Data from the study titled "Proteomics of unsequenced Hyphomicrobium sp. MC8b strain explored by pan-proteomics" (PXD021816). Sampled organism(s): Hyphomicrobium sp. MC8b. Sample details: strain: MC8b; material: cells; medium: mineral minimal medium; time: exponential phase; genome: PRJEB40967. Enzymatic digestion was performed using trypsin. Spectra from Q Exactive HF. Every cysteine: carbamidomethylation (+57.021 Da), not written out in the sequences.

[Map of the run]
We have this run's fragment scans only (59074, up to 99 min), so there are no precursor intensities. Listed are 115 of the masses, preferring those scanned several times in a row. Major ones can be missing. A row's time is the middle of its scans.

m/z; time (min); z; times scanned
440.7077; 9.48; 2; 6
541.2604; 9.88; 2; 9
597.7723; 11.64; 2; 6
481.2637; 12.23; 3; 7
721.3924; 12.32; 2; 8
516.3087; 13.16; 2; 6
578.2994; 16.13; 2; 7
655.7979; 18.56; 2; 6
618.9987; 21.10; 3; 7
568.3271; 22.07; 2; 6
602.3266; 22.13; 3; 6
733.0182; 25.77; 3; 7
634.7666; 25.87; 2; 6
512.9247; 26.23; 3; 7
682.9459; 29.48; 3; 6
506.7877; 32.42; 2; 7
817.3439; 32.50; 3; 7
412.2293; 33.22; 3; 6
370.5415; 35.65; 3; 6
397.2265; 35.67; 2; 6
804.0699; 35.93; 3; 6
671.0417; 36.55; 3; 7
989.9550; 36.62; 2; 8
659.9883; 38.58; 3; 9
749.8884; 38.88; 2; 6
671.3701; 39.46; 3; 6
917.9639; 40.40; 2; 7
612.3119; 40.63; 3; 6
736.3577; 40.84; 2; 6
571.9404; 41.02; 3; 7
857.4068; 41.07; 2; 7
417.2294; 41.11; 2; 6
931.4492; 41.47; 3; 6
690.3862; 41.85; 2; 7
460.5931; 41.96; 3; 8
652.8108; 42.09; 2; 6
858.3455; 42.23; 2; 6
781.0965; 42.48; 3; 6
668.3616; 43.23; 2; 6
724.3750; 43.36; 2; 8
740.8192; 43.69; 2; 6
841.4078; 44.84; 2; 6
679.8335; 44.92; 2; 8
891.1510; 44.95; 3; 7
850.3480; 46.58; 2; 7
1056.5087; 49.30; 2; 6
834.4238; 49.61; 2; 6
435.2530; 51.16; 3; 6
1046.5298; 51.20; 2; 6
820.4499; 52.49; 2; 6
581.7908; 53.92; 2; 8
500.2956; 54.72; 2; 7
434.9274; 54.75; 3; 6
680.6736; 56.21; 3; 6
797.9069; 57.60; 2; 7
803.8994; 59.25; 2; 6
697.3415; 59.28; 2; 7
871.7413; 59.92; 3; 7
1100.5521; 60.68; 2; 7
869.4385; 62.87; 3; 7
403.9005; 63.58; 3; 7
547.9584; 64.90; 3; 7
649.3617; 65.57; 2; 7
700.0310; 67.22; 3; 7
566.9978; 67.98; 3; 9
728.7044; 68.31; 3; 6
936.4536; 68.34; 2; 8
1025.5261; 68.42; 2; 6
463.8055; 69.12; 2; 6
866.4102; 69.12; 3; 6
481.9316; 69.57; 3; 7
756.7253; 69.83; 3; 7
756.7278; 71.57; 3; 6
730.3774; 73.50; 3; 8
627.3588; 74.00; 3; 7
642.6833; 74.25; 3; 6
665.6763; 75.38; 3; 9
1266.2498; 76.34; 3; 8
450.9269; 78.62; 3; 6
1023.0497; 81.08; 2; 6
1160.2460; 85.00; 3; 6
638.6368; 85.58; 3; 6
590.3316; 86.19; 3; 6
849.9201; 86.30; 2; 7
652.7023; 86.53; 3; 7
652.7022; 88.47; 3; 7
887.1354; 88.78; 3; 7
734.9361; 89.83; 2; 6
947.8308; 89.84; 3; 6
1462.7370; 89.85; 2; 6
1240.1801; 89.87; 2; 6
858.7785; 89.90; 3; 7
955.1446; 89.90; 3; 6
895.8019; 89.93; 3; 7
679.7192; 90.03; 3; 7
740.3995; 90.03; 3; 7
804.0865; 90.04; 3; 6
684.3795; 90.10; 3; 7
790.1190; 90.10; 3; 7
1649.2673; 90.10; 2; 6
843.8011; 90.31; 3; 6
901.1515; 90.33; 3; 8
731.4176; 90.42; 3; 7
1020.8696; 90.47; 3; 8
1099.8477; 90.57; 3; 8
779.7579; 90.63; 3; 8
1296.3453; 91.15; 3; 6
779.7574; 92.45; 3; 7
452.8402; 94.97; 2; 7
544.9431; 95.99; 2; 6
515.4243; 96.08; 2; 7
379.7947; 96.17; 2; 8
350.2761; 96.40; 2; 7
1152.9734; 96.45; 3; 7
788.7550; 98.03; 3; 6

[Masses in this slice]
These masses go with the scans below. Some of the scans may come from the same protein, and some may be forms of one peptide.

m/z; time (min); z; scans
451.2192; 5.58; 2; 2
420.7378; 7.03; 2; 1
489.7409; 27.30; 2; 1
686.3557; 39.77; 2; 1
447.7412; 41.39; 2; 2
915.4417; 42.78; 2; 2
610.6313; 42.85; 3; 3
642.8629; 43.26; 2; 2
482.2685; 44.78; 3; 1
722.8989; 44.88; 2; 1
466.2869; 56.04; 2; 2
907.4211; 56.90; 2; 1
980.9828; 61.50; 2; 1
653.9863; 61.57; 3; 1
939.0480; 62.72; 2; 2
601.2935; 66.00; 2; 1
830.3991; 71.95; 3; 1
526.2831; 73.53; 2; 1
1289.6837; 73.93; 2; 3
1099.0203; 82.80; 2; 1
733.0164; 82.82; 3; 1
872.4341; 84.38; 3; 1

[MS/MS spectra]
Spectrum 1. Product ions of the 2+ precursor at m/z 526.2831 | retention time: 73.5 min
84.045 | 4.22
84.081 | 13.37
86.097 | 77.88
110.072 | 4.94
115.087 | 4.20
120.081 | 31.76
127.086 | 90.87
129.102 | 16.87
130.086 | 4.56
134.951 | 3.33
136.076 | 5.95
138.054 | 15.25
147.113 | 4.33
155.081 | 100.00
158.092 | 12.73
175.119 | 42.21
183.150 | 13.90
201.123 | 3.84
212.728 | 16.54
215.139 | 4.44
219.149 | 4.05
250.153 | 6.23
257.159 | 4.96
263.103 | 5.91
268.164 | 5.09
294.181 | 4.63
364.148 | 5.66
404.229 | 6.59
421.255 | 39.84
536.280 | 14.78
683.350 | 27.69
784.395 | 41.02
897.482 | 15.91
Ion assignments: 175.119 is y1+ +R, 421.255 is y3+ +FV, 536.280 is y4+ +D, 683.350 is y5+ +F, 784.395 is y6+ +T, 897.482 is y7+ +L, 155.081 is b2+ +GP, 268.164 is b3+ +L, 158.092 is y1-NH3+, 257.159 is y2-NH3+, 404.229 is y3-NH3+, 250.153 is b3-H2O+, 127.086 is a2+, 215.139 is LT internal, 263.103 is FD internal, 364.148 is TFD internal, 86.097 is imm L/I, 120.081 is imm F
Likeliest peptide: GPLTFDFVR
Estimated confidence: secure

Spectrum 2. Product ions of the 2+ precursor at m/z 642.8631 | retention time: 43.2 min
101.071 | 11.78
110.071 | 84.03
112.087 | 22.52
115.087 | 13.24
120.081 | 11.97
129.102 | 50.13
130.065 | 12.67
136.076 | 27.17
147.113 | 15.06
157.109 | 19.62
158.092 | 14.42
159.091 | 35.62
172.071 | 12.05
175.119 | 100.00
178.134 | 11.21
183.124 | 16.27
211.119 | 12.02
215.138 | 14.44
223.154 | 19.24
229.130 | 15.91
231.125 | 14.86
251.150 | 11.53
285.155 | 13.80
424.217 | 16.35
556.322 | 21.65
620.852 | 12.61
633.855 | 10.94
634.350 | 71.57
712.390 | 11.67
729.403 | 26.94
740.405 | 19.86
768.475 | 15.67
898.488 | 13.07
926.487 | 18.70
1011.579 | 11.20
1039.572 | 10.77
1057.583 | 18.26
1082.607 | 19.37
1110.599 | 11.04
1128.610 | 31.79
Ion assignments: 175.119 is y1+ +R, 729.403 is y6+, 1057.583 is y10+, 1128.610 is y11+ +A, 556.322 is b6+, 740.405 is b8+ +PS, 926.487 is b9+ +W, 1039.572 is b10+ +L, 1110.599 is b11+ +A, 157.109 is y1-H2O+, 158.092 is y1-NH3+, 229.130 is y2-NH3+, 712.390 is y6-NH3+, 211.119 is b2-NH3+, 898.488 is a9+, 1011.579 is a10+, 1082.607 is a11+, 633.855 is precursor-H2O++, 634.350 is precursor-NH3++, 112.087 is imm R-NH3, 159.091 is imm W
Likeliest peptide: RAGATVPSWLAR
Estimated confidence: secure

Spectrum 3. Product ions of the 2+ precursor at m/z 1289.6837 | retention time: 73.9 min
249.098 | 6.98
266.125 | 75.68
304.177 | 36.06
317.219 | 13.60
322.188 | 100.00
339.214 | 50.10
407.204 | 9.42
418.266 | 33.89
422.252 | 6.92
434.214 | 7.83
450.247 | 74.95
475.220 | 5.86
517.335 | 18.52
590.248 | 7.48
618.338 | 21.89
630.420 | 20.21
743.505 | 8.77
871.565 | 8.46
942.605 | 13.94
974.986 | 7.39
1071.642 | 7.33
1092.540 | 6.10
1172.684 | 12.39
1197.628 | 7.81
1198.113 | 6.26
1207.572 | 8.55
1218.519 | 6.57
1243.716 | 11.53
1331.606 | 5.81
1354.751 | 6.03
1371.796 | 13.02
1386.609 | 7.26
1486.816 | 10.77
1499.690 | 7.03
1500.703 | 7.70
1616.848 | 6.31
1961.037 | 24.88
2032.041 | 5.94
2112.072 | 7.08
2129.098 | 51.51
Ion assignments: no ion series assigned
Likeliest peptide: none found

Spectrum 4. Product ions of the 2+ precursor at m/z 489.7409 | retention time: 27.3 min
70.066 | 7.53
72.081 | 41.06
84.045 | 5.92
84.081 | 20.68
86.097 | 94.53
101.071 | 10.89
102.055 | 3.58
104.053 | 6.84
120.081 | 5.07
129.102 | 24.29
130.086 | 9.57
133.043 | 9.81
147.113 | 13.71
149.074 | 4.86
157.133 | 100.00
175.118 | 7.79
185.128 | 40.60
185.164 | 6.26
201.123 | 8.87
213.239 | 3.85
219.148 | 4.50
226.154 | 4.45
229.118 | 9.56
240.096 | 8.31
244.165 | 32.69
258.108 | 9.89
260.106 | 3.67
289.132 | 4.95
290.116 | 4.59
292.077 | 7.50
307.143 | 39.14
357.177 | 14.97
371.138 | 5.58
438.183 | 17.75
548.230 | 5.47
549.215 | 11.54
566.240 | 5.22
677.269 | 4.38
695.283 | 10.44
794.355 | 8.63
Ion assignments: 147.113 is y1+ +K, 307.143 is y2+ +C, 438.183 is y3+ +M, 566.240 is y4+ +Q, 695.283 is y5+ +E, 794.355 is y6+ +V, 185.128 is b2+ +AI, 129.102 is y1-H2O+, 130.086 is y1-NH3+, 289.132 is y2-H2O+, 290.116 is y2-NH3+, 548.230 is y4-H2O+, 549.215 is y4-NH3+, 677.269 is y5-H2O+, 157.133 is a2+, 201.123 is VE-CO internal, 229.118 is VE internal, 240.096 is EQ-H2O internal, 258.108 is EQ internal, 260.106 is QM internal, 292.077 is MC internal, 357.177 is VEQ internal, 72.081 is imm V, 84.045 is imm E-H2O, 84.081 is imm K-NH3, 86.097 is imm L/I, 101.071 is imm Q, 102.055 is imm E, 104.053 is imm M, 133.043 is imm C(cam)
Likeliest peptide: AIVEQMCK
Estimated confidence: secure

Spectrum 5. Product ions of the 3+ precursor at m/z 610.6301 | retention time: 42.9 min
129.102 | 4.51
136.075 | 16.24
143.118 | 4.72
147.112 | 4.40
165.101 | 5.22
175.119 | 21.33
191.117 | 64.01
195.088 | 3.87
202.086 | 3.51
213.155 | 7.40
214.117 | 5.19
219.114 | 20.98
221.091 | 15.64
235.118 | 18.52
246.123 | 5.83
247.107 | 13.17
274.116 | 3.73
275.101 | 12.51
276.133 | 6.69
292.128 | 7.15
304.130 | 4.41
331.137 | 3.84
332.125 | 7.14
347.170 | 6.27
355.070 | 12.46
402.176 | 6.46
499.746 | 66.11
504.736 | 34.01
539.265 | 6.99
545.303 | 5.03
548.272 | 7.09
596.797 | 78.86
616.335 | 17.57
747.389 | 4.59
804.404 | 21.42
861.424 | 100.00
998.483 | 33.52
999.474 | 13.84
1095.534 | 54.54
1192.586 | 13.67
Ion assignments: 175.119 is y1+ +R, 545.303 is y5+, 616.335 is y6+ +A, 747.389 is y7+ +M, 804.404 is y8+ +G, 861.424 is y9+ +G, 998.483 is y10+ +H, 499.746 is y10++, 1095.534 is y11+ +P, 548.272 is y11++, 1192.586 is y12+ +P, 596.797 is y12++, 219.114 is b2+ +AF, 347.170 is b3+ +Q, 539.265 is y11-H2O++, 504.736 is b10-H2O++, 191.117 is a2+, 195.088 is HG internal, 221.091 is YG internal, 235.118 is PH internal, 276.133 is FQ internal, 292.128 is QY internal, 136.075 is imm Y
Likeliest peptide: AFQYGAPPHGGMAAGIER
Estimated confidence: secure

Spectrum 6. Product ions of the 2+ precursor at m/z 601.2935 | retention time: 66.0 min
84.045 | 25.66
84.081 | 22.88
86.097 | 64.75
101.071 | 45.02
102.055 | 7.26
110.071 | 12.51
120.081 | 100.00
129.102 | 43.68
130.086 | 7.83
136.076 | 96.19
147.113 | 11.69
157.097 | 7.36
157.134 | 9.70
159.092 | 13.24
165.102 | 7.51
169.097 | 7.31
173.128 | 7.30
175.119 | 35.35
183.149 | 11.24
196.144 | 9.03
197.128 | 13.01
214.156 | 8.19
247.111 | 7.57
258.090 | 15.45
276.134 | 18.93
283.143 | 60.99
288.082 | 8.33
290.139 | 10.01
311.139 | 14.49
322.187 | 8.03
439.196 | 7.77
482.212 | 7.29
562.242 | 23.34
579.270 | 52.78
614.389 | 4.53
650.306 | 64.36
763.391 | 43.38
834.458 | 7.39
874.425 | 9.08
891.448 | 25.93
Ion assignments: 175.119 is y1+ +R, 322.187 is y2+ +F, 482.212 is y3+ +C, 579.270 is y4+ +P, 290.139 is y4++, 650.306 is y5+ +A, 763.391 is y6+ +I, 891.448 is y7+ +Q, 311.139 is b2+ +YF, 439.196 is b3+ +Q, 562.242 is y4-NH3+, 874.425 is y7-NH3+, 283.143 is a2+, 169.097 is AP internal, 258.090 is PC internal, 276.134 is FQ internal, 84.045 is imm Q-NH3, 86.097 is imm L/I, 101.071 is imm Q, 120.081 is imm F, 136.076 is imm Y
Likeliest peptide: YFQIAPCFR
Estimated confidence: secure

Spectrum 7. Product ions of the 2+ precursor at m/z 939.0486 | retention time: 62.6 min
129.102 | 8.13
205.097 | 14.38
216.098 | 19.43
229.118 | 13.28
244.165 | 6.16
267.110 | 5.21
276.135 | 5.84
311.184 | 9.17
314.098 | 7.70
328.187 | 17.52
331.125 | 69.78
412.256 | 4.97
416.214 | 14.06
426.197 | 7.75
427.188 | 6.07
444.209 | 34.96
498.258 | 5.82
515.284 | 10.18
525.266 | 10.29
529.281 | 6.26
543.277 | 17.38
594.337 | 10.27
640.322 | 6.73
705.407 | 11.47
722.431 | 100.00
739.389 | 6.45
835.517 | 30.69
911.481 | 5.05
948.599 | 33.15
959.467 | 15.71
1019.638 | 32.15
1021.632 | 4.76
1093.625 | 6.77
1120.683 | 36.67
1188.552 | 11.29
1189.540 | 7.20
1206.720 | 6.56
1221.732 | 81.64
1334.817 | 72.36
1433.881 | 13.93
Ion assignments: no ion series assigned
Likeliest peptide: unknown

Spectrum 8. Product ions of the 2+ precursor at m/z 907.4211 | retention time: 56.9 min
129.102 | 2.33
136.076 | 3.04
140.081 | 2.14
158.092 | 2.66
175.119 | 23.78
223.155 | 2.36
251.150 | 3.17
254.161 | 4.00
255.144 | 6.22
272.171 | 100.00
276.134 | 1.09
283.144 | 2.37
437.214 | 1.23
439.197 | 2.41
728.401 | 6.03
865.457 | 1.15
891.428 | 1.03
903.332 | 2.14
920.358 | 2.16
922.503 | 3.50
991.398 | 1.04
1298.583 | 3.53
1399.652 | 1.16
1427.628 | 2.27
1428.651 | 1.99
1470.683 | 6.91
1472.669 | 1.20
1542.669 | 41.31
Ion assignments: 175.119 is y1+ +R, 272.171 is y2+ +P, 439.197 is b3+ +YFQ, 1427.628 is b11+, 1542.669 is b12+ +D, 158.092 is y1-NH3+, 254.161 is y2-H2O+, 255.144 is y2-NH3+, 283.144 is a2+, 1399.652 is a11+, 276.134 is FQ internal, 136.076 is imm Y
Likeliest peptide: YFQIAPCFRDEDPR
Estimated confidence: probable

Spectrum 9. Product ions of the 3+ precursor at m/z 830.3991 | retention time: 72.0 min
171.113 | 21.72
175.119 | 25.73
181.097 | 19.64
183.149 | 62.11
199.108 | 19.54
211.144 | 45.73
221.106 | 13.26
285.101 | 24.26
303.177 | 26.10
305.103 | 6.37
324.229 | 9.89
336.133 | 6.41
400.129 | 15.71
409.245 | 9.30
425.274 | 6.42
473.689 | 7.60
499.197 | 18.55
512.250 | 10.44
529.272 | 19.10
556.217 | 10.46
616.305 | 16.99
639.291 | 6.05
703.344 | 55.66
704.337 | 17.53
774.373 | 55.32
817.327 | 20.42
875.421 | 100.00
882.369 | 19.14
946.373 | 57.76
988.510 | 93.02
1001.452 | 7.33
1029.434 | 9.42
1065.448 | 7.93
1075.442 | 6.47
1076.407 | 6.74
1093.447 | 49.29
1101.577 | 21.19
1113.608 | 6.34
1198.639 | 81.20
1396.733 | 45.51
Ion assignments: no ion series assigned
Likeliest peptide: no reliable match

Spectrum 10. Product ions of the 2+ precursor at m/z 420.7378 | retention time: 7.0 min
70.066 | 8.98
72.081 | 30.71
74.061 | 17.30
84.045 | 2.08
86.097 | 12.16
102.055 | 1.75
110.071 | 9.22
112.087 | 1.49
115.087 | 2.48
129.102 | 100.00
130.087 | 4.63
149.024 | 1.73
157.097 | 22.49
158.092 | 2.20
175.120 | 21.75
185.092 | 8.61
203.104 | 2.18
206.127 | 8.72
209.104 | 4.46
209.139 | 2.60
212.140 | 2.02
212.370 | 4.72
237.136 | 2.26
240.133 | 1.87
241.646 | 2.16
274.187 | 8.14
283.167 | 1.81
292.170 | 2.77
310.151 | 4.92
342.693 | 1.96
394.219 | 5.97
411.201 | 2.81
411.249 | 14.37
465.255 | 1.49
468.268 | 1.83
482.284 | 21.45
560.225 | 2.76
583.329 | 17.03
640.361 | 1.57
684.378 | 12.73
Ion assignments: 175.120 is y1+ +R, 274.187 is y2+ +V, 411.249 is y3+ +H, 482.284 is y4+ +A, 241.646 is y4++, 583.329 is y5+ +T, 292.170 is y5++, 684.378 is y6+ +T, 342.693 is y6++, 157.097 is b2+ +GV, 158.092 is y1-NH3+, 394.219 is y3-NH3+, 465.255 is y4-NH3+, 283.167 is y5-H2O++, 240.133 is b3-H2O+, 129.102 is a2+, 185.092 is TT-H2O internal, 203.104 is TT internal, 209.104 is AH internal, 209.139 is HV-CO internal, 237.136 is HV internal, 310.151 is TAH internal, 411.201 is TTAH internal, 72.081 is imm V, 74.061 is imm T, 110.071 is imm H, 112.087 is imm R-NH3
Likeliest peptide: GVTTAHVR
Estimated confidence: secure

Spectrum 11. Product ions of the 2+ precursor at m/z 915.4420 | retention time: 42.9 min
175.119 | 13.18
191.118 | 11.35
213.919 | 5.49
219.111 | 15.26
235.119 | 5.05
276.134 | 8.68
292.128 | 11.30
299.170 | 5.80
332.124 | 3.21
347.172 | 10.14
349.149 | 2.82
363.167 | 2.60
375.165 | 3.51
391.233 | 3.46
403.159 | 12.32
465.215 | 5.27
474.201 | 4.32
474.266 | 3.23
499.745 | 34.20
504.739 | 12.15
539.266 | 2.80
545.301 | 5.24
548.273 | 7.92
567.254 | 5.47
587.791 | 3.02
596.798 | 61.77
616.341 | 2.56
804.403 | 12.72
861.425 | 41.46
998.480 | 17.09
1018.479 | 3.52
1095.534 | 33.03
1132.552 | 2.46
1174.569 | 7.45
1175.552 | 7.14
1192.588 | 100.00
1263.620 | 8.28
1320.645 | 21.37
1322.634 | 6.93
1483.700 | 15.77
The same neutral mass as scan 5, at another charge and at about the same time. Recurring here: that scan's y8+, y9+, y10+, y10++, y11+, y11++, y12+ and y12++.
Ion assignments: 175.119 is y1+ +R, 474.266 is y4+ +GIE, 545.301 is y5+ +A, 616.341 is y6+ +A, 804.403 is y8+ +GM, 861.425 is y9+ +G, 998.480 is y10+ +H, 499.745 is y10++, 1095.534 is y11+ +P, 548.273 is y11++, 1192.588 is y12+ +P, 596.798 is y12++, 1263.620 is y13+ +A, 1320.645 is y14+ +G, 1483.700 is y15+ +Y, 219.111 is b2+ +AF, 347.172 is b3+ +Q, 567.254 is b5+ +YG, 539.266 is y11-H2O++, 1174.569 is y12-H2O+, 1175.552 is y12-NH3+, 587.791 is y12-H2O++, 504.739 is b10-H2O++, 191.118 is a2+, 235.119 is PH internal, 276.134 is FQ internal, 292.128 is QY internal, 349.149 is QYG internal
Likeliest peptide: AFQYGAPPHGGMAAGIER
Estimated confidence: secure

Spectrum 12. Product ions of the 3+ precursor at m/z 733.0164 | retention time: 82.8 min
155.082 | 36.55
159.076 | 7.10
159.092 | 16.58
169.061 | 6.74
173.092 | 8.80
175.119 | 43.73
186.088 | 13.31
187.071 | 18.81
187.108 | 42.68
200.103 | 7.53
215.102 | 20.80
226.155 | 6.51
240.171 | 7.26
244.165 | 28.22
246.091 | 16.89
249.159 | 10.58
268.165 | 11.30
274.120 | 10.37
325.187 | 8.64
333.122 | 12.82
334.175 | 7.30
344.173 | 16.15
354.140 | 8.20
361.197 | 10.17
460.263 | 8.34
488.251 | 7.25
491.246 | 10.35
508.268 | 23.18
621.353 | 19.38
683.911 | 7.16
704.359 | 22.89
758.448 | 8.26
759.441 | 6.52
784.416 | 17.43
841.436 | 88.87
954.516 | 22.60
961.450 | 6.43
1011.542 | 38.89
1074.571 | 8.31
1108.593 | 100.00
Ion assignments: 175.119 is y1+ +R, 361.197 is y2+ +W, 508.268 is y3+ +F, 621.353 is y4+ +I, 784.416 is y5+ +Y, 841.436 is y6+ +G, 954.516 is y7+ +L, 1011.542 is y8+ +G, 1108.593 is y9+ +P, 246.091 is b2+ +MN, 333.122 is b3+ +S, 344.173 is y2-NH3+, 491.246 is y3-NH3+, 155.082 is PG internal, 159.076 is GE-CO internal, 169.061 is GE-H2O internal, 186.088 is QG internal, 187.071 is GE internal, 200.103 is AQ internal, 268.165 is PGL internal, 274.120 is SW internal, 325.187 is PGLG internal, 334.175 is LGY internal, 488.251 is PGLGY internal, 159.092 is imm W
Likeliest peptide: MNSWAQGEGQPGLGYIFWR
Estimated confidence: secure

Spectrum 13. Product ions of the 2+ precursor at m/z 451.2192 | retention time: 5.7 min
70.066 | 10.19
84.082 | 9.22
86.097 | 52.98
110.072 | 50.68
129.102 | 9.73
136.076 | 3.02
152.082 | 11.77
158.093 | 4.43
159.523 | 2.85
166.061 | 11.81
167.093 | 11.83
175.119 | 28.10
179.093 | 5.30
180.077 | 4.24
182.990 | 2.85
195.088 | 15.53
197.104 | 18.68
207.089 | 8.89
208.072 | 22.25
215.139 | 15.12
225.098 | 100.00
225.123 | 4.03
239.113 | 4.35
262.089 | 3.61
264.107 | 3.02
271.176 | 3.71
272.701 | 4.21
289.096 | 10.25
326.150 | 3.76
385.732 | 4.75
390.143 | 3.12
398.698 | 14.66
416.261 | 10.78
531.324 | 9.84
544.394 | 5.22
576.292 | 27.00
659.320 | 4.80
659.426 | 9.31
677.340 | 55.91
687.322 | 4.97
Ion assignments: 175.119 is y1+ +R, 416.261 is y4+ +GAL, 576.292 is y5+ +C, 677.340 is y6+ +T, 225.098 is b2+ +SH, 326.150 is b3+ +T, 158.093 is y1-NH3+, 271.176 is y2-NH3+, 398.698 is y7-H2O++, 207.089 is b2-H2O+, 197.104 is a2+, 239.113 is HT internal, 289.096 is CGA internal, 390.143 is TCGA internal, 86.097 is imm L/I, 110.072 is imm H
Likeliest peptide: SHTCGALR
Estimated confidence: favoured

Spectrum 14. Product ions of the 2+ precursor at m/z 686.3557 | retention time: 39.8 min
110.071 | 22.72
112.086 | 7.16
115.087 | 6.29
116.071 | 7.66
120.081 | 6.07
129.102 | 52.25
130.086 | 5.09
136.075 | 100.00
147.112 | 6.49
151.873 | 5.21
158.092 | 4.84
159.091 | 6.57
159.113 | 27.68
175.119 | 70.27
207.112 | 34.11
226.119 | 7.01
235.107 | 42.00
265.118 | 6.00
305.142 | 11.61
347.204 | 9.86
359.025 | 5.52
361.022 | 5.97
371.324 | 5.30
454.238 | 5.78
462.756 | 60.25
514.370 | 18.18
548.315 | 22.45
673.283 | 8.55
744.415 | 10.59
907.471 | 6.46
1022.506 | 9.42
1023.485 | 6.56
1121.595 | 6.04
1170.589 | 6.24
Ion assignments: no ion series assigned
Likeliest peptide: no peptide assigned

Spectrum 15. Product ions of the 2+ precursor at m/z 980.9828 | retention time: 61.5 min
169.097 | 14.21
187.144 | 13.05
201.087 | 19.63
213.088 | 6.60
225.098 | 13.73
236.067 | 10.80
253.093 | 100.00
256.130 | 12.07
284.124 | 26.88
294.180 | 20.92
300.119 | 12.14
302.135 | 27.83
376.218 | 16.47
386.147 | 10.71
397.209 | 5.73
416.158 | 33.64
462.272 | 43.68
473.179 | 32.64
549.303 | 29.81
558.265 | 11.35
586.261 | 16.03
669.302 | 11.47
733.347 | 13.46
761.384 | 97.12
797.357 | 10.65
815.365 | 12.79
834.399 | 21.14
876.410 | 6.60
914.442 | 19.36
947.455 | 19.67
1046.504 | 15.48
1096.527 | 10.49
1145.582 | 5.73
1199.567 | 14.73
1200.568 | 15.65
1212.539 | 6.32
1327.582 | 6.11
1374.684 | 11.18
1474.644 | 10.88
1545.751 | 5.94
Ion assignments: 294.180 is y2+ +FK, 462.272 is y4+ +PA, 549.303 is y5+ +S, 761.384 is y7+ +PD, 876.410 is y8+ +D, 947.455 is y9+ +A, 1046.504 is y10+ +V, 1145.582 is y11+ +V, 1374.684 is y13+ +TQ, 253.093 is b2+ +DH, 416.158 is b3+ +Y, 473.179 is b4+ +G, 586.261 is b5+ +L, 815.365 is b7+ +TQ, 914.442 is b8+ +V, 1199.567 is b11+ +VAD, 669.302 is b6-H2O+, 797.357 is b7-H2O+, 225.098 is a2+, 558.265 is a5+, 169.097 is PA internal, 213.088 is DP internal, 256.130 is SPA internal, 284.124 is ADP internal, 300.119 is PDS internal, 1200.568 is b11+ isotope
Likeliest peptide: DHYGLTQVVADPDSPAFK with an M+1 precursor
Estimated confidence: secure

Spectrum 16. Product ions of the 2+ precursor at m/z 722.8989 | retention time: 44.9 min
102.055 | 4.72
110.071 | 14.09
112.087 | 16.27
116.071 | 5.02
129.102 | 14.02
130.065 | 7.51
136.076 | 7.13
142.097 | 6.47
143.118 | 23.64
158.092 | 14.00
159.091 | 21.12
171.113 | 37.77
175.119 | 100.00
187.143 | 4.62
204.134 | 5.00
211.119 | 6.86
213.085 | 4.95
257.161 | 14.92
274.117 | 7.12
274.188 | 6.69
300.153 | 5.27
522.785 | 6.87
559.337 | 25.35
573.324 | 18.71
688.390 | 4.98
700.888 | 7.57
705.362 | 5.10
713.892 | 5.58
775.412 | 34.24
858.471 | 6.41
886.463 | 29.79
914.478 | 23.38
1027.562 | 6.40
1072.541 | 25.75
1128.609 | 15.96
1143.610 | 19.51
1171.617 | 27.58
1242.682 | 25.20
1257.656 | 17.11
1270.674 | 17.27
Ion assignments: 175.119 is y1+ +R, 274.188 is y2+ +V, 559.337 is y4+ +WV, 775.412 is y6+ +SE, 573.324 is y9++ +TLR, 171.113 is b2+ +VA, 300.153 is b3+ +E, 886.463 is b8+, 1072.541 is b9+ +W, 1171.617 is b10+ +V, 1270.674 is b11+ +V, 158.092 is y1-NH3+, 257.161 is y2-NH3+, 914.478 is y7-NH3+, 1027.562 is y8-NH3+, 1128.609 is y9-NH3+, 1257.656 is y10-NH3+, 143.118 is a2+, 858.471 is a8+, 1143.610 is a10+, 1242.682 is a11+, 713.892 is precursor-H2O++, 102.055 is imm E, 112.087 is imm R-NH3, 159.091 is imm W
Likeliest peptide: VAETLRSEWVVR
Estimated confidence: secure

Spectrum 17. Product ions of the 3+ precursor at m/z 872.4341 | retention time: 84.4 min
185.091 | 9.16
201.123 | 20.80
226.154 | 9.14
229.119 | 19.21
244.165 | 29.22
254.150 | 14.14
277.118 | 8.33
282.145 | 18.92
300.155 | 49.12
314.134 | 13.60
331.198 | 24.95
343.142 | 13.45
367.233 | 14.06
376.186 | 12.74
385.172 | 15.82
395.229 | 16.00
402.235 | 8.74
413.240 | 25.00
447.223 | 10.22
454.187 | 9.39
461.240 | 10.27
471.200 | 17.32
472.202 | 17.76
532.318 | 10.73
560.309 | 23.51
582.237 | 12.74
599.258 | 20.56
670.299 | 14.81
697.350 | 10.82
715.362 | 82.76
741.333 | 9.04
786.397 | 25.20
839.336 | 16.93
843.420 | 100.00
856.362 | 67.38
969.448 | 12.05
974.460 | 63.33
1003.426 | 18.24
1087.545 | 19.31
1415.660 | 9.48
Ion assignments: 331.198 is y3+ +AP(+15.99)K, 402.235 is y4+ +A, 715.362 is y7+ +PSE, 786.397 is y8+ +A, 843.420 is y9+ +G, 974.460 is y10+ +M, 1087.545 is y11+ +L, 229.119 is b2+ +EV, 300.155 is b3+ +A, 413.240 is b4+ +L, 560.309 is b5+ +F, 1415.660 is b13+, 697.350 is y7-H2O+, 282.145 is b3-H2O+, 395.229 is b4-H2O+, 201.123 is a2+, 185.091 is PS internal, 314.134 is PSE internal, 343.142 is PMN internal, 385.172 is APSE internal, 471.200 is PMNQ internal, 599.258 is PMNQQ internal, 670.299 is PMNQQA internal
Likeliest peptide: EVALFPMNQQAADLLMGAPSEAAP(+15.99)K
Estimated confidence: uncertain
Could also be: EVALFPMNQQAADLLMGAP(+15.99)SEAAPK - uncertain

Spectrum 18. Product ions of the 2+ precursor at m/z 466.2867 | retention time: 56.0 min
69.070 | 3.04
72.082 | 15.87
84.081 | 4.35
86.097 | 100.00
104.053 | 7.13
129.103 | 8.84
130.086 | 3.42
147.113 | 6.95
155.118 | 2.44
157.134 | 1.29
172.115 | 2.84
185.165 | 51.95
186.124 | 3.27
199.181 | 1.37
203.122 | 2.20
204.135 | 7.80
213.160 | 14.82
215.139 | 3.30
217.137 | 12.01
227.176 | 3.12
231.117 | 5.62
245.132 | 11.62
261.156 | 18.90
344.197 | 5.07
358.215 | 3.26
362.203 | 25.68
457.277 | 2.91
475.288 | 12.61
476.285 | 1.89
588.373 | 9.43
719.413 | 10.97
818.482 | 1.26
Ion assignments: 147.113 is y1+ +K, 204.135 is y2+ +G, 261.156 is y3+ +G, 362.203 is y4+ +T, 475.288 is y5+ +L, 588.373 is y6+ +L, 719.413 is y7+ +M, 818.482 is y8+ +V, 213.160 is b2+ +IV, 344.197 is b3+ +M, 129.103 is y1-H2O+, 130.086 is y1-NH3+, 186.124 is y2-H2O+, 185.165 is a2+, 199.181 is LL-CO internal, 203.122 is VM-CO internal, 215.139 is LT internal, 217.137 is ML-CO internal, 227.176 is LL internal, 231.117 is VM internal, 245.132 is ML internal, 358.215 is MLL internal, 72.082 is imm V, 84.081 is imm K-NH3, 86.097 is imm L/I, 104.053 is imm M
Likeliest peptide: IVMLLTGGK
Estimated confidence: secure

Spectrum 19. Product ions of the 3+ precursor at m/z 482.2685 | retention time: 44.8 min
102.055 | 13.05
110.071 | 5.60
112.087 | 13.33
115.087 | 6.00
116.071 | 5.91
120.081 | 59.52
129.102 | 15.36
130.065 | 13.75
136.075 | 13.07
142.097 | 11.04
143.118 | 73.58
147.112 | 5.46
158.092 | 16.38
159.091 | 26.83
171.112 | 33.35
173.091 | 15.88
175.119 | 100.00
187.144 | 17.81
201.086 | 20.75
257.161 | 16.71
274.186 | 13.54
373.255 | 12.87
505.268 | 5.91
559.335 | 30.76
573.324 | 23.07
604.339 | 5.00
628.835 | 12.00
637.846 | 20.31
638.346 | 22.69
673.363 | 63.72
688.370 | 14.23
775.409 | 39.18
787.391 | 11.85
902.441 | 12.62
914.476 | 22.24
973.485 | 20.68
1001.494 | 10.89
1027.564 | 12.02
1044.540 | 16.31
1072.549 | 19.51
The same neutral mass as scan 16, in a different charge state and at about the same time. The peaks in common include scan 16's b2+, b9+, y1+, y2+, y4+, y6+ and y9++.
Ion assignments: 175.119 is y1+ +R, 274.186 is y2+ +V, 373.255 is y3+ +V, 559.335 is y4+ +W, 688.370 is y5+ +E, 775.409 is y6+ +S, 573.324 is y9++ +TLR, 637.846 is y10++ +E, 673.363 is y11++ +A, 171.112 is b2+ +VA, 1072.549 is b9+, 158.092 is y1-NH3+, 257.161 is y2-NH3+, 914.476 is y7-NH3+, 1027.564 is y8-NH3+, 628.835 is y10-H2O++, 143.118 is a2+, 1044.540 is a9+, 173.091 is AE-CO internal, 201.086 is AE internal, 102.055 is imm E, 112.087 is imm R-NH3, 159.091 is imm W, 638.346 is y10++ isotope
Likeliest peptide: VAETLRSEWVVR
Estimated confidence: secure

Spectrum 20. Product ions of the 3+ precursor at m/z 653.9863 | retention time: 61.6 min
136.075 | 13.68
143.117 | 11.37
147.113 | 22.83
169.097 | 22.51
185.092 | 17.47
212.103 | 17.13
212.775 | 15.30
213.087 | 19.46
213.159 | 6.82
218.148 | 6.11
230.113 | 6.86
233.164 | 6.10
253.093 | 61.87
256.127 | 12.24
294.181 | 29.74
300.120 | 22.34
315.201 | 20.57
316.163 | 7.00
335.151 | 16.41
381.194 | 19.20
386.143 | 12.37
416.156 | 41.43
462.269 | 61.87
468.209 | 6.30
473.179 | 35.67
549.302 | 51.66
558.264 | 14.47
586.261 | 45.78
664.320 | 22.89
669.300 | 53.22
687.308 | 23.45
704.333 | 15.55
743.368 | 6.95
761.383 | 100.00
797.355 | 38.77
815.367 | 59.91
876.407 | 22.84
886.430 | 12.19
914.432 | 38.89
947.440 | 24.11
Ion assignments: 147.113 is y1+ +K, 294.181 is y2+ +F, 462.269 is y4+ +PA, 549.302 is y5+ +S, 761.383 is y7+ +PD, 381.194 is y7++, 876.407 is y8+ +D, 947.440 is y9+ +A, 253.093 is b2+ +DH, 416.156 is b3+ +Y, 473.179 is b4+ +G, 586.261 is b5+ +L, 687.308 is b6+ +T, 815.367 is b7+ +Q, 914.432 is b8+ +V, 743.368 is y7-H2O+, 669.300 is b6-H2O+, 335.151 is b6-H2O++, 797.355 is b7-H2O+, 558.264 is a5+, 169.097 is PA internal, 185.092 is SP internal, 212.103 is TQ-H2O internal, 213.087 is DP internal, 230.113 is TQ internal, 256.127 is SPA internal, 300.120 is PDS internal, 316.163 is PAF internal, 468.209 is PDSPA internal, 136.075 is imm Y
Likeliest peptide: DHYGLTQVVADPDSPAFK
Estimated confidence: secure

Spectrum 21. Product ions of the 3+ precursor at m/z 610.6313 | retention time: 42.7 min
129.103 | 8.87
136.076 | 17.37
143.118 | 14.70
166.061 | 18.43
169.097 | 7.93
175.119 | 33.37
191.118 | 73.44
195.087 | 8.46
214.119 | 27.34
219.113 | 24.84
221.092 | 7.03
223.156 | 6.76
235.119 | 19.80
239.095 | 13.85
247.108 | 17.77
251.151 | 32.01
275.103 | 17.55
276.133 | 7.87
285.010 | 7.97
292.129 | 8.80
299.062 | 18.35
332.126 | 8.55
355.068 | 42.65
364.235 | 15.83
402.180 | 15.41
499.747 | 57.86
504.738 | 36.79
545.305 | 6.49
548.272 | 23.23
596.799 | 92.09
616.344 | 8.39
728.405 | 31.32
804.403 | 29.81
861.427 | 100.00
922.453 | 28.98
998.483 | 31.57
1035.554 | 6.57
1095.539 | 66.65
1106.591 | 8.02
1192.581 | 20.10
The same neutral mass as scan 11, in a different charge state and at about the same time. Recurring here: scan 11's y8+, y9+, y10+, y10++, y11+, y11++, y12+ and y12++.
Ion assignments: 175.119 is y1+ +R, 545.305 is y5+, 616.344 is y6+ +A, 804.403 is y8+ +GM, 861.427 is y9+ +G, 998.483 is y10+ +H, 499.747 is y10++, 1095.539 is y11+ +P, 548.272 is y11++, 1192.581 is y12+ +P, 596.799 is y12++, 219.113 is b2+ +AF, 504.738 is b10-H2O++, 191.118 is a2+, 169.097 is AP internal, 195.087 is HG internal, 221.092 is YG internal, 235.119 is PH internal, 276.133 is FQ internal, 292.129 is QY internal, 136.076 is imm Y
Likeliest peptide: AFQYGAPPHGGMAAGIER
Estimated confidence: secure

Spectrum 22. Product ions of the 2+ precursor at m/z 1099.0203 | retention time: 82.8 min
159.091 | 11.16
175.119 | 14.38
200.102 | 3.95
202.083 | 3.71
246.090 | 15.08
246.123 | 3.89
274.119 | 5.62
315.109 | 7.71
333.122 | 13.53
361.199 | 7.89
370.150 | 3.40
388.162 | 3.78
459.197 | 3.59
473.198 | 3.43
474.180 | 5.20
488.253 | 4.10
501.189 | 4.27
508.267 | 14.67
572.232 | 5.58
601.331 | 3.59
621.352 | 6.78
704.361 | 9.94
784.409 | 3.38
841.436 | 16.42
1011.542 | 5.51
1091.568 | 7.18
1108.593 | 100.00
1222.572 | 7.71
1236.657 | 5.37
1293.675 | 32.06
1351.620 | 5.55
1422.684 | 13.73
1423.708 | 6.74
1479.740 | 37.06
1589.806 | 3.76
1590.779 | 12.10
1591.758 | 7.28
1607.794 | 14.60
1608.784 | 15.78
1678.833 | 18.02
The same neutral mass as scan 12, at another charge and at about the same time. Shared peaks include scan 12's y1+, y2+, y3+, y4+, y5+, y6+, y8+ and y9+.
Ion assignments: 175.119 is y1+ +R, 361.199 is y2+ +W, 508.267 is y3+ +F, 621.352 is y4+ +I, 784.409 is y5+ +Y, 841.436 is y6+ +G, 1011.542 is y8+ +GL, 1108.593 is y9+ +P, 1236.657 is y10+ +Q, 1293.675 is y11+ +G, 1479.740 is y13+ +GE, 1607.794 is y14+ +Q, 1678.833 is y15+ +A, 246.090 is b2+ +MN, 333.122 is b3+ +S, 1091.568 is y9-NH3+, 1590.779 is y14-NH3+, 315.109 is b3-H2O+, 501.189 is b4-H2O+, 572.232 is b5-H2O+, 200.102 is AQ internal, 202.083 is NS internal, 246.123 is SW-CO internal, 274.119 is SW internal, 370.150 is NSW-H2O internal, 388.162 is NSW internal, 459.197 is NSWA internal, 488.253 is PGLGY internal, 601.331 is PGLGYI internal, 159.091 is imm W, 1608.784 is y14+ isotope
Likeliest peptide: MNSWAQGEGQPGLGYIFWR
Estimated confidence: secure

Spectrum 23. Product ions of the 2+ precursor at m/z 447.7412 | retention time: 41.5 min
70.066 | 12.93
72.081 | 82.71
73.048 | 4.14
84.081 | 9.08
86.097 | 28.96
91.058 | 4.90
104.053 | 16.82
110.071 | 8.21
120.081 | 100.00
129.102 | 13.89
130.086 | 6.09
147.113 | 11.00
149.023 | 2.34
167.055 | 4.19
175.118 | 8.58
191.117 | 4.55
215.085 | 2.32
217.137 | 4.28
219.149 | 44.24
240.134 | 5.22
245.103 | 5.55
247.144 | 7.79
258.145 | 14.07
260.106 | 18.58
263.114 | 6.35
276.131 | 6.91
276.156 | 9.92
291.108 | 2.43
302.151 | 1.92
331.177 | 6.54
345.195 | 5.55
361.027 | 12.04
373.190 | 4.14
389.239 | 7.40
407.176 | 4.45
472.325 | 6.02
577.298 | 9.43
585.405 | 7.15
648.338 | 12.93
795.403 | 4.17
Ion assignments: 147.113 is y1+ +K, 276.156 is y2+ +E, 389.239 is y3+ +I, 577.298 is y5+ +GM, 648.338 is y6+ +A, 795.403 is y7+ +F, 247.144 is b2+ +VF, 129.102 is y1-H2O+, 130.086 is y1-NH3+, 258.145 is y2-H2O+, 219.149 is a2+, 260.106 is AGM internal, 302.151 is GMI internal, 373.190 is AGMI internal, 407.176 is FAGM internal, 72.081 is imm V, 84.081 is imm K-NH3, 86.097 is imm L/I, 104.053 is imm M, 120.081 is imm F
Likeliest peptide: VFAGMIEK
Estimated confidence: secure

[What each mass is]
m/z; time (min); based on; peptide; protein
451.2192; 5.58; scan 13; SHTCGALR (uncertain); aspS, if the peptide is right
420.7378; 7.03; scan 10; GVTTAHVR; -
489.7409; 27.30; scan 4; AIVEQMCK; purS
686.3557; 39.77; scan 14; no label; -
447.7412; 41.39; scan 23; VFAGMIEK; aspS
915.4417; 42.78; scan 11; AFQYGAPPHGGMAAGIER; aspS
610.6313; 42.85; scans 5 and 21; AFQYGAPPHGGMAAGIER; aspS
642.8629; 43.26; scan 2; RAGATVPSWLAR; -
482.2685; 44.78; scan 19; VAETLRSEWVVR; aspS
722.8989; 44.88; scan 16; VAETLRSEWVVR; aspS
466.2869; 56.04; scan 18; IVMLLTGGK; aspS
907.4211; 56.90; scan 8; YFQIAPCFRDEDPR; aspS
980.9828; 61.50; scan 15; DHYGLTQVVADPDSPAFK with an M+1 precursor; aspS
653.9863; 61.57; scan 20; DHYGLTQVVADPDSPAFK; aspS
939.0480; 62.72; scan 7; no label; -
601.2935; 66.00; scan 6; YFQIAPCFR; aspS
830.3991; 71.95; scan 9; no label; -
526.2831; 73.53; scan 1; GPLTFDFVR; Zinc-ribbon domain-containing protein (A0A1I7NS83)
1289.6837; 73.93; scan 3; no label; -
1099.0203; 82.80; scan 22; MNSWAQGEGQPGLGYIFWR; a variant or close relative of aspS
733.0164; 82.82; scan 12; MNSWAQGEGQPGLGYIFWR; a variant or close relative of aspS
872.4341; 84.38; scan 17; EVALFPMNQQAADLLMGAPSEAAP(+15.99)K (site uncertain); aspS

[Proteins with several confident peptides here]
- Scans 5, 6, 8, 11, 12, 15, 16, 17, 18, 19, 20, 21, 22 and 23: 9 peptides of Aspartate--tRNA(Asp/Asn) ligase (aspS, A0A1I7NQC1, Hyphomicrobium facile) or of its close relatives. Scan 13 may belong here too.